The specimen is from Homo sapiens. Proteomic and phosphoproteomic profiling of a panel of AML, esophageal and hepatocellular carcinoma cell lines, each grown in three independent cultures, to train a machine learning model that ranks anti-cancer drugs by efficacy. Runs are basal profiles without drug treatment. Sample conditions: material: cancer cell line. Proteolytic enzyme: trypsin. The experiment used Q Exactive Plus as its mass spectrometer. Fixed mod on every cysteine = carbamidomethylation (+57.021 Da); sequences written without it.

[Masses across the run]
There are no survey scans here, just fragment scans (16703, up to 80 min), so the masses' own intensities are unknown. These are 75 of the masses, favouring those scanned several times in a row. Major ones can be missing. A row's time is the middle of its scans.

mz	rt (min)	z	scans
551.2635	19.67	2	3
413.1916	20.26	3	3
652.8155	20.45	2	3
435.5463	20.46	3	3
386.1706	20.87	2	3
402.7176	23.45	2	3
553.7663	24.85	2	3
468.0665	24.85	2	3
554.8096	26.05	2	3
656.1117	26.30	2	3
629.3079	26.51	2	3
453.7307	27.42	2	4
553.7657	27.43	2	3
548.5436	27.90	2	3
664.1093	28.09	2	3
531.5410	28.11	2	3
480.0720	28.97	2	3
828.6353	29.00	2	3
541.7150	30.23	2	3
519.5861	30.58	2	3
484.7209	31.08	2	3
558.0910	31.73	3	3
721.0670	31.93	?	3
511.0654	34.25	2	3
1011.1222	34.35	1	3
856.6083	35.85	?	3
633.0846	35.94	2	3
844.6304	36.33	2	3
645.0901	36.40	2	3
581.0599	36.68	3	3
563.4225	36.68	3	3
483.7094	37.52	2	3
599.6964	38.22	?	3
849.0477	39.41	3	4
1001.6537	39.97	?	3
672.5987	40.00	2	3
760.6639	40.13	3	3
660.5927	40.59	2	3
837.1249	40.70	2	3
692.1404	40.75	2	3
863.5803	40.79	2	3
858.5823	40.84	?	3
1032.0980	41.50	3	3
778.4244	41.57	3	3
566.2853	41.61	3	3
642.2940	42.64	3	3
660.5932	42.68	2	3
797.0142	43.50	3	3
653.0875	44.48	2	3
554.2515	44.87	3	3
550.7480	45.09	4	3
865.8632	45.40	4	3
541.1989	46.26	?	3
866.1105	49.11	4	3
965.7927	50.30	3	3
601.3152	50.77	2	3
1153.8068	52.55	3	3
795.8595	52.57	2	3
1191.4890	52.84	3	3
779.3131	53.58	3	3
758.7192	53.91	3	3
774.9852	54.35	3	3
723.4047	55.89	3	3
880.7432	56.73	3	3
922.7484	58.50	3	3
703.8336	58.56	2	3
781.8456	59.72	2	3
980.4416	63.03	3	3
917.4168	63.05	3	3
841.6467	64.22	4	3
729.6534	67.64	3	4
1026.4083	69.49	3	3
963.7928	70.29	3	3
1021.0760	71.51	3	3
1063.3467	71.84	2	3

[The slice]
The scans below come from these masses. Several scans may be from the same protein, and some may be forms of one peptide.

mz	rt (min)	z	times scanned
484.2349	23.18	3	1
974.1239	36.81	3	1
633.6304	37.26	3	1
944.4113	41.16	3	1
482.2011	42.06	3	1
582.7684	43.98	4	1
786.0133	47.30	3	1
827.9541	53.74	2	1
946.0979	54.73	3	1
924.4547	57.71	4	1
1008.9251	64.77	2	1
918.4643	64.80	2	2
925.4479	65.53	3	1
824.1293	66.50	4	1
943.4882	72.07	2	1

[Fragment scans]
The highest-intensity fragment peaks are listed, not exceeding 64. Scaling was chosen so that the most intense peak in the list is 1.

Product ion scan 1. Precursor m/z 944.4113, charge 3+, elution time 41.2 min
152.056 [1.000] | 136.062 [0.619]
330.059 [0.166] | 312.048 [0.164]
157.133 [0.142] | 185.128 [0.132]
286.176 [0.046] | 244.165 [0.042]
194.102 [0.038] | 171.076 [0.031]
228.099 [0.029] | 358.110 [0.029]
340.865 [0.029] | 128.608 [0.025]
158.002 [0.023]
Putative peptide: LATSSASSQSHTFISSVESECHSS[+79.9663]PK, 20%; LATSSASSQSHTFISSVESECHS[+79.9663]SPK, 5%; LATSSASSQSHTFISSVES[+79.9663]ECHSSPK, 5%
Source protein: Serine/threonine-protein kinase greatwall (MASTL, Q96GX5), if the peptide is right
Fragment assignments (best match): 157.133 a2, 185.128 b2, 244.165 y2, 286.176 b3

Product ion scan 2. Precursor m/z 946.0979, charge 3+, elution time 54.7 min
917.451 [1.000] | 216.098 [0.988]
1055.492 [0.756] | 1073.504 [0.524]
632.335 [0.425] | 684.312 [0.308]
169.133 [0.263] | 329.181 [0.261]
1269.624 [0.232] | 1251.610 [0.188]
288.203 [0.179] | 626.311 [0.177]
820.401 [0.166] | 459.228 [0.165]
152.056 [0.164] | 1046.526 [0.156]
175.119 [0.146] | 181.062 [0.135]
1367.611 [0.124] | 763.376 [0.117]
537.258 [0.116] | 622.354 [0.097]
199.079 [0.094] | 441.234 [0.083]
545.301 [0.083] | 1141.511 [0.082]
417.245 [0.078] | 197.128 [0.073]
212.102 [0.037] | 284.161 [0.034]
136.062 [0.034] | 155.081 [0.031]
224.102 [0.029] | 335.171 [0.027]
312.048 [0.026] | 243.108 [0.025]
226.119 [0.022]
Putative peptide: SQLPTLEQDGGTQNPVSS[+79.9663]PGMSQELR, 80%; SQLPTLEQDGGTQNPVS[+79.9663]SPGMSQELR, 5%
Source protein: Transcriptional coactivator YAP1 (YAP1, P46937)
Fragment assignments (best match): 155.081 internal-PG, 169.133 internal-PV-CO, 175.119 y1, 197.128 internal-PV, 212.102 internal-NP, 216.098 b2, 243.108 internal-QN, 284.161 internal-PVS, 288.203 y2, 329.181 b3, 417.245 y3, 441.234 internal-PTLE, 459.228 y8++, 537.258 y10-H3PO4++, 545.301 y4, 622.354 b6-H2O, 632.335 y5, 763.376 y6, 820.401 y7, 917.451 y8, 1073.504 y10-H3PO4, 1269.624 y12-H3PO4, 1367.611 y12

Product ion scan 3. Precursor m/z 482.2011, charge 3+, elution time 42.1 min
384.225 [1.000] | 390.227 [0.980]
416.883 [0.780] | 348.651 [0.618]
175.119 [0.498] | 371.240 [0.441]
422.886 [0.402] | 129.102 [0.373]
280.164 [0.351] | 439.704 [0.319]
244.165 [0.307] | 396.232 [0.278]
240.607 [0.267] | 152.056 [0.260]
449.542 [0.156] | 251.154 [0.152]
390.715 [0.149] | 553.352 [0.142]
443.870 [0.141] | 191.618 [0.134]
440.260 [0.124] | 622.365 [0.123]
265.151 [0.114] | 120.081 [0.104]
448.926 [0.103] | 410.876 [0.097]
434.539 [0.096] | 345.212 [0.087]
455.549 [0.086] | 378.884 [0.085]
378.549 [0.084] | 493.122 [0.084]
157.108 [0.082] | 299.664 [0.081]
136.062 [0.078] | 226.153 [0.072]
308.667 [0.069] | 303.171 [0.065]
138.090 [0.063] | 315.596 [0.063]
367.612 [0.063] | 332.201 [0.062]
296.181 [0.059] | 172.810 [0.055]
Putative peptide: none found

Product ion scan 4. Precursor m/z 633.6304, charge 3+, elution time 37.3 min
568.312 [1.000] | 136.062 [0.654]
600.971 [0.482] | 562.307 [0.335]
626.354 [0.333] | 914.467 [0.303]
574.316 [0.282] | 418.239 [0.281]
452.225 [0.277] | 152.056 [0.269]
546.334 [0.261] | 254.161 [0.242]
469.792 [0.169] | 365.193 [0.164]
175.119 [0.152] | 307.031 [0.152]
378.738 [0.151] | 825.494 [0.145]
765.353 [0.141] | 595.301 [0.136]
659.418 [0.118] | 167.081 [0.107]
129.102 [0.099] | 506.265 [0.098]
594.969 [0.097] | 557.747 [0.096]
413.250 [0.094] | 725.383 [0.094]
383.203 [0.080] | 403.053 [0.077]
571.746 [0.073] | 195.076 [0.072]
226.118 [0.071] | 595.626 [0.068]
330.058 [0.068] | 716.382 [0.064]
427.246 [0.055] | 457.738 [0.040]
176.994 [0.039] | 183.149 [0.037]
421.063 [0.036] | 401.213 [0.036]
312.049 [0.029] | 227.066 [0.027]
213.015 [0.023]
Putative peptide: RPES[+79.9663]PSEIS[+79.9663]PIKGSVR, 98%
Source protein: Wings apart-like protein homolog (WAPL, Q7Z5K2)
Fragment assignments: 175.119 y1, 254.161 b2, 365.193 b3-H2O, 378.738 y7++, 383.203 b3, 401.213 y4-NH3, 413.250 y8-H3PO4++, 418.239 y4, 452.225 b4-H3PO4, 469.792 y9-H3PO4++, 546.334 y5, 571.746 b10-H3PO4++, 600.971 p-H3PO4+++, 626.354 y12-H3PO4++, 659.418 y6, 765.353 b7-H3PO4, 825.494 y8-H3PO4

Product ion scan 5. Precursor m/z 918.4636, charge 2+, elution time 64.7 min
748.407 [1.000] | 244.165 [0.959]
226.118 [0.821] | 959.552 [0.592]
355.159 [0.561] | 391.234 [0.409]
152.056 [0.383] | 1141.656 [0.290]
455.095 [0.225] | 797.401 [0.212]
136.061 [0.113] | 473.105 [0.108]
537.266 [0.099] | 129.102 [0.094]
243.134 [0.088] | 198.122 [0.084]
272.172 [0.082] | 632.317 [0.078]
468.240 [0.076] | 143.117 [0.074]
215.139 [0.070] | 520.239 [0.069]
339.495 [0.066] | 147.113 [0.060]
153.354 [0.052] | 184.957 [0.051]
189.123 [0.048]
Putative peptide: LEPQELS[+79.9663]PLSATVFPK, 90%
Source protein: GON-4-like protein (GON4L, Q3T8J9) (or a close relative)
Fragment assignments: 129.102 y1-H2O, 147.113 y1, 198.122 internal-PQ-CO, 215.139 a2, 226.118 internal-PQ, 243.134 b2, 244.165 y2, 355.159 internal-EPQ, 391.234 y3, 468.240 b4, 748.407 y14-H3PO4++, 797.401 y14++, 959.552 y9, 1141.656 y11-H3PO4

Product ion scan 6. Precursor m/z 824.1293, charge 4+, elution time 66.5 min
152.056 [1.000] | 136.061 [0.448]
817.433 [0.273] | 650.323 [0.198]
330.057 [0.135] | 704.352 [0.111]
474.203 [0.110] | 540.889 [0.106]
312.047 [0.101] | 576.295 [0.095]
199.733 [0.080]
Putative peptide: HSVTAAT[+79.9663]PPPS[+79.9663]PTSGESGDLLSNLLQSPSSAK, 20%; HS[+79.9663]VTAATPPPS[+79.9663]PTSGESGDLLSNLLQSPSSAK, 5%; HSVTAAT[+79.9663]PPPSPTSGESGDLLS[+79.9663]NLLQSPSSAK, 5%
Source protein: Exportin-6 (XPO6, Q96QU8), if the peptide is right
Fragment assignments (best match): 576.295 y6, 650.323 b7-H3PO4, 704.352 y7, 817.433 y8

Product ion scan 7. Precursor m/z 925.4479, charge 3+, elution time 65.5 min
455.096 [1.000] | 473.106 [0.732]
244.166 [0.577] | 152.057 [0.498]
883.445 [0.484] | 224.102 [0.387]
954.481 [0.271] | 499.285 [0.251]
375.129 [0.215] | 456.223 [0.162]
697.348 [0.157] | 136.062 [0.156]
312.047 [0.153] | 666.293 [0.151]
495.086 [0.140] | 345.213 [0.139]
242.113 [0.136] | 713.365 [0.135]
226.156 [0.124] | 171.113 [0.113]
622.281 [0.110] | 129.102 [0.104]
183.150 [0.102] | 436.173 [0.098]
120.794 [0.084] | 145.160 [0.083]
Putative peptide: AVPTWASVQVVDDPGSLASVES[+79.9663]PGTPK, 90%
Source protein: Mitotic interactor and substrate of PLK1 (MISP, Q8IVT2)
Fragment assignments: 129.102 y1-H2O, 171.113 b2, 224.102 internal-PGS-H2O, 226.156 y2-H2O, 242.113 internal-PGS, 244.166 y2, 345.213 y3, 456.223 internal-PTWA, 499.285 y5, 666.293 y6, 697.348 y7-H3PO4, 713.365 b7, 883.445 y9-H3PO4, 954.481 y10-H3PO4

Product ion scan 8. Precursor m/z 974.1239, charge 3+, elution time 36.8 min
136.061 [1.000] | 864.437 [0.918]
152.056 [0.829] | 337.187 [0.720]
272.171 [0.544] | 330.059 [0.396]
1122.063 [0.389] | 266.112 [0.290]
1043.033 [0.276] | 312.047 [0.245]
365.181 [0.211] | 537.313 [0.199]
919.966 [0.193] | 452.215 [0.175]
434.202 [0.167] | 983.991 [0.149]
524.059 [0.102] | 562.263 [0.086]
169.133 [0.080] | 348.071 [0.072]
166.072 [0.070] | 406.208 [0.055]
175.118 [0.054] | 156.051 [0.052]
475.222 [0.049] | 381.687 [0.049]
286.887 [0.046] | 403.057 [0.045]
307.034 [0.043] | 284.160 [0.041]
Putative peptide: [-17.0265]-QGPVSQSATQQPVTADKQQGHEPVS[+79.9663]PR, 90%
Source protein: WW domain-containing adapter protein with coiled-coil (WAC, Q9BTA9)
Fragment assignments: 175.118 y1, 266.112 b3, 272.171 y2, 284.160 internal-PVS, 337.187 a4, 365.181 b4, 434.202 b5-H2O, 452.215 b5, 537.313 y5-H3PO4, 562.263 b6-H2O, 864.437 y16-H3PO4++, 1043.033 y19-H3PO4++, 1122.063 y21-H3PO4++

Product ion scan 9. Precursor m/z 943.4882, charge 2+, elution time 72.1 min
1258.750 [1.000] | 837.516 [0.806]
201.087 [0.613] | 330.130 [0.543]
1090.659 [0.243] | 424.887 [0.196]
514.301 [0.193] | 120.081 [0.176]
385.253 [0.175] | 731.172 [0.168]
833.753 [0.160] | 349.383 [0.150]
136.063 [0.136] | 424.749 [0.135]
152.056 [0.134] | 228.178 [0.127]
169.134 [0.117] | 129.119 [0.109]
Putative peptide: AEELSPAALS[+79.9663]PLLEPIR, 90%
Source protein: Rho guanine nucleotide exchange factor 35 (ARHGEF35, A5YM69)
Fragment assignments: 201.087 b2, 330.130 b3, 385.253 y3, 514.301 y4, 837.516 y7, 1090.659 y10-H3PO4, 1258.750 y12-H3PO4

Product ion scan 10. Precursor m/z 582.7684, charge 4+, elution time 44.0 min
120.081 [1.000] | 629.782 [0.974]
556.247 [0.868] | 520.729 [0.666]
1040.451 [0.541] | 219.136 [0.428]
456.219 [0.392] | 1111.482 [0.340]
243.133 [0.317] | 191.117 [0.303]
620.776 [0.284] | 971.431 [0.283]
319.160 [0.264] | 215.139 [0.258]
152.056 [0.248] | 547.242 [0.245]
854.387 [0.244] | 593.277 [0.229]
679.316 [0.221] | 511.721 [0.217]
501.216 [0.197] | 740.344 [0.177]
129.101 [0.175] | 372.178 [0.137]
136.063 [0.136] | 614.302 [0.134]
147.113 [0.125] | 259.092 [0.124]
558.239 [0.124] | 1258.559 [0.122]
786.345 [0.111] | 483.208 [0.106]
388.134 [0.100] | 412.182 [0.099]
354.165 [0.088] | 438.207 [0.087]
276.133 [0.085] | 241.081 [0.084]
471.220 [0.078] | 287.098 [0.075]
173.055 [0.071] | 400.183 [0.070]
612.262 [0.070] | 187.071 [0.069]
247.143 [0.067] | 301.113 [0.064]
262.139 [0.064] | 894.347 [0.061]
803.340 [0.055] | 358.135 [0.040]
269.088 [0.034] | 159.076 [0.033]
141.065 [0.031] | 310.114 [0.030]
Putative peptide: IEEELGDNAVFAGENFHHGDK, 99%
Source protein: Enolase 1 (ENO1, P00924, Saccharomyces cerevisiae), a common contaminant
Fragment assignments: 120.081 imm F, 129.101 y1-H2O, 147.113 y1, 159.076 internal-GE-CO, 173.055 internal-GD, 187.071 internal-GE, 215.139 a2, 241.081 internal-EE-H2O, 243.133 b2, 247.143 internal-VF, 259.092 internal-EE, 262.139 y2, 276.133 internal-FAG, 287.098 internal-GDN, 301.113 internal-DNA, 310.114 internal-HGD, 319.160 y3, 354.165 b3-H2O, 358.135 internal-GDNA, 372.178 b3, 388.134 internal-EEE, 400.183 internal-LGDN, 438.207 y4-H2O, 456.219 y4, 483.208 b4-H2O, 501.216 b4, 511.721 y9-H2O++, 520.729 y9++, 547.242 y10-H2O++, 556.247 y10++, 593.277 y5, 614.302 b5, 620.776 y11-H2O++, 629.782 y11++, 679.316 y12++, 740.344 y6, 786.345 b7, 854.387 y7, 971.431 b9, 1040.451 y9, 1111.482 y10, 1258.559 y11

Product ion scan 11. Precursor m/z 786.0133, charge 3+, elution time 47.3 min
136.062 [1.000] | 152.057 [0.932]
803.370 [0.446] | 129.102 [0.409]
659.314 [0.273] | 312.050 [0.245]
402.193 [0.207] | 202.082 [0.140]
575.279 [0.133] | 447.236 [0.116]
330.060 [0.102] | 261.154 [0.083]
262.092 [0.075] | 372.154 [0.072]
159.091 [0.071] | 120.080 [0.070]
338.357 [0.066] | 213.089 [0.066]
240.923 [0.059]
Putative peptide: SNQSLGWGDSSKPVSS[+79.9663]PDWNK, 40%; SNQSLGWGDSSKPVS[+79.9663]SPDWNK, 10%
Source protein: Trinucleotide repeat-containing gene 6A protein (TNRC6A, Q8NDV7), if the peptide is right
Fragment assignments (best match): 129.102 y1-H2O, 159.091 imm W, 202.082 b2, 261.154 y2, 447.236 y3, 659.314 y5

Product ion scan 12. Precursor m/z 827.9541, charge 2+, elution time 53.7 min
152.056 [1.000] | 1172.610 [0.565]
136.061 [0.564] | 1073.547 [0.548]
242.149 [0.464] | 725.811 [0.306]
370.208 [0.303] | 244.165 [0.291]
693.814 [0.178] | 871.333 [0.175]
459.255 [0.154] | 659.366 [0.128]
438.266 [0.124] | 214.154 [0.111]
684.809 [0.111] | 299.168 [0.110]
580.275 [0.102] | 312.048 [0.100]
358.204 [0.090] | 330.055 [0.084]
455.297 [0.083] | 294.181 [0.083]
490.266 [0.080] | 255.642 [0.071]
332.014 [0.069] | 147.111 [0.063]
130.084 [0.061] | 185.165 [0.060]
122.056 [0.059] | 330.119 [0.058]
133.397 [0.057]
Putative peptide: AGIQIVADDLTVTNPK, 99%
Source protein: Enolase 1 (ENO1, P00924, Saccharomyces cerevisiae), a common contaminant
Fragment assignments: 130.084 y1-NH3, 147.111 y1, 214.154 a3, 242.149 b3, 244.165 y2, 299.168 internal-GIQ, 358.204 y3, 370.208 b4, 459.255 y4, 659.366 y6, 1073.547 y10, 1172.610 y11

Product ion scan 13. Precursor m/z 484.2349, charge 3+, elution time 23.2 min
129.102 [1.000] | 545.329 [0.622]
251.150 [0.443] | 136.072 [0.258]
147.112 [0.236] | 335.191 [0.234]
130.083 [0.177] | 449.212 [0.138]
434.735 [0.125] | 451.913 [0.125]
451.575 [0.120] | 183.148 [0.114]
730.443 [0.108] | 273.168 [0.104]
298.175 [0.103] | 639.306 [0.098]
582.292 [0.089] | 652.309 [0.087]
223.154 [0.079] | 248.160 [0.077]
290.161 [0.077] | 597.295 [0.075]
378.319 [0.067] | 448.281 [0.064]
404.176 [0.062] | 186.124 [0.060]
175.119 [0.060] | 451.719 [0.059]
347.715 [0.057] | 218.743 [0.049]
Putative peptide: HLS[+79.9663]ESSGKPLSTK, 45%; HLSES[+79.9663]SGKPLSTK, 30%; HLSESS[+79.9663]GKPLSTK, 25%
Source protein: Mitotic interactor and substrate of PLK1 (MISP, Q8IVT2)
Fragment assignments (best match): 129.102 y1-H2O, 147.112 y1, 186.124 internal-GK, 223.154 a2, 248.160 y2, 251.150 b2, 273.168 y5++, 298.175 internal-PLS, 335.191 y3, 448.281 y4, 449.212 b4-H3PO4, 451.575 p-H3PO4+++, 451.913 p-H3PO4+++ 13C, 545.329 y5, 730.443 y7

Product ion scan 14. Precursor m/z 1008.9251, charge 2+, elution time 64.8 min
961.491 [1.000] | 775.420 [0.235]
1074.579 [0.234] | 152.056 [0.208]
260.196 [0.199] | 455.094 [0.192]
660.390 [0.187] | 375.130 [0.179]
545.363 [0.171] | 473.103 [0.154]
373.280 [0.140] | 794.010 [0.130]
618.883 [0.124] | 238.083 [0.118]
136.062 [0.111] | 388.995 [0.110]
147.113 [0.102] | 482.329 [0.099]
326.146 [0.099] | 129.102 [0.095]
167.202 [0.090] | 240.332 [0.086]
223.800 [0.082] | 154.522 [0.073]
Putative peptide: GT[+79.9663]GQSDDSDIWDDTALIK, 45%; GTGQS[+79.9663]DDSDIWDDTALIK, 35%; GTGQSDDS[+79.9663]DIWDDTALIK, 20%
Source protein: Survival motor neuron protein (SMN1, Q16637)
Fragment assignments (best match): 129.102 y1-H2O, 147.113 y1, 260.196 y2, 326.146 b4-H3PO4, 373.280 y3, 545.363 y5, 660.390 y6, 775.420 y7, 961.491 y8, 1074.579 y9

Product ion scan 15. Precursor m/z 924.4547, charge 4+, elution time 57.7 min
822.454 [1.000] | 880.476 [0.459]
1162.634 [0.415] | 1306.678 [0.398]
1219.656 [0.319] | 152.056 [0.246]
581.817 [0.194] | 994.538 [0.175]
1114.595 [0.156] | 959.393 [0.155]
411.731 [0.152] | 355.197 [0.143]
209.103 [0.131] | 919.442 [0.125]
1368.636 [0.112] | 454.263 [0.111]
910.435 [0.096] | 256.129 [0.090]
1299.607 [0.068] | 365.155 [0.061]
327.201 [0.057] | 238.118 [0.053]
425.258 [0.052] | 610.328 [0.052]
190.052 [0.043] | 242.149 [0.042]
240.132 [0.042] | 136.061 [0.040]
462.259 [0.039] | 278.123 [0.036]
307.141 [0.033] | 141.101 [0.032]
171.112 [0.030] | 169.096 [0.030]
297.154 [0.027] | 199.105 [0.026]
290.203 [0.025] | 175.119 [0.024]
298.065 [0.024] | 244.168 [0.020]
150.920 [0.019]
Putative peptide: AHSS[+79.9663]PASLQLGAVS[+79.9663]PGTLTPTGVVSGPAATPTAQHLR, 50%; AHS[+79.9663]SPASLQLGAVS[+79.9663]PGTLTPTGVVSGPAATPTAQHLR, 15%; AHSSPAS[+79.9663]LQLGAVS[+79.9663]PGTLTPTGVVSGPAATPTAQHLR, 10%; AHSS[+79.9663]PASLQLGAVSPGTLT[+79.9663]PTGVVSGPAATPTAQHLR, 5%
Source protein: Transcriptional coactivator YAP1 (YAP1, P46937), if the peptide is right
Fragment assignments (best match): 141.101 internal-PA-CO, 169.096 internal-PA, 171.112 internal-LG, 175.119 y1, 199.105 internal-TP, 209.103 b2, 238.118 internal-PAS-H2O, 240.132 internal-PAA, 242.149 internal-LQ, 256.129 internal-PAS, 278.123 b3-H2O, 297.154 internal-GPAA, 355.197 internal-PTGV, 365.155 b4-H3PO4, 411.731 y7++, 425.258 y3, 454.263 internal-PTGVV, 462.259 y8++, 581.817 y11++, 610.328 y12++, 822.454 y7, 880.476 y18++, 919.442 b19-H3PO4++, 959.393 b9, 994.538 y9, 1162.634 y11, 1219.656 y12, 1299.607 b13, 1306.678 y13, 1368.636 b14-H3PO4

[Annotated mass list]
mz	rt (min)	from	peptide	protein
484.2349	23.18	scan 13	HLS[+79.9663]ESSGKPLSTK (site uncertain)	MISP
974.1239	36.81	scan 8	[-17.0265]-QGPVSQSATQQPVTADKQQGHEPVS[+79.9663]PR	WAC
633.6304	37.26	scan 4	RPES[+79.9663]PSEIS[+79.9663]PIKGSVR	WAPL
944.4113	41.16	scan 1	LATSSASSQSHTFISSVESECHSS[+79.9663]PK (only a guess)	MASTL, if the peptide is right
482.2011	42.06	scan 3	not assigned	-
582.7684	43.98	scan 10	IEEELGDNAVFAGENFHHGDK	ENO1 of Saccharomyces cerevisiae, a contaminant
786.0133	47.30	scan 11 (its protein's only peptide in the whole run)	SNQSLGWGDSSKPVSS[+79.9663]PDWNK (only a guess)	TNRC6A, if the peptide is right (rests on one peptide)
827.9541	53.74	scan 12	AGIQIVADDLTVTNPK	ENO1 of Saccharomyces cerevisiae, a contaminant
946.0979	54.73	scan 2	SQLPTLEQDGGTQNPVSS[+79.9663]PGMSQELR (site uncertain)	YAP1
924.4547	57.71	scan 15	AHSS[+79.9663]PASLQLGAVS[+79.9663]PGTLTPTGVVSGPAATPTAQHLR (only a guess)	YAP1, if the peptide is right
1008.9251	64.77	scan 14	GT[+79.9663]GQSDDSDIWDDTALIK (site uncertain)	SMN1
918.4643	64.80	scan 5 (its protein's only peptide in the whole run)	LEPQELS[+79.9663]PLSATVFPK	GON4L (or a close relative) (rests on one peptide)
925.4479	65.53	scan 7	AVPTWASVQVVDDPGSLASVES[+79.9663]PGTPK	MISP
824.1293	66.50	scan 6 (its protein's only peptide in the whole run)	HSVTAAT[+79.9663]PPPS[+79.9663]PTSGESGDLLSNLLQSPSSAK (only a guess)	XPO6, if the peptide is right (rests on one peptide)
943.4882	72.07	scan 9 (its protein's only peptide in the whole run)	AEELSPAALS[+79.9663]PLLEPIR	ARHGEF35 (rests on one peptide)

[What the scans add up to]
- Scans 7 and 13: 2 peptides of Mitotic interactor and substrate of PLK1 (MISP, Q8IVT2). These scans cover residues 263-289 and 469-481 of its 679 residues.
- Scans 10 and 12: 2 peptides of Enolase 1 (ENO1, P00924, Saccharomyces cerevisiae), a common contaminant. These scans cover residues 314-329 and 416-436 of its 437 residues.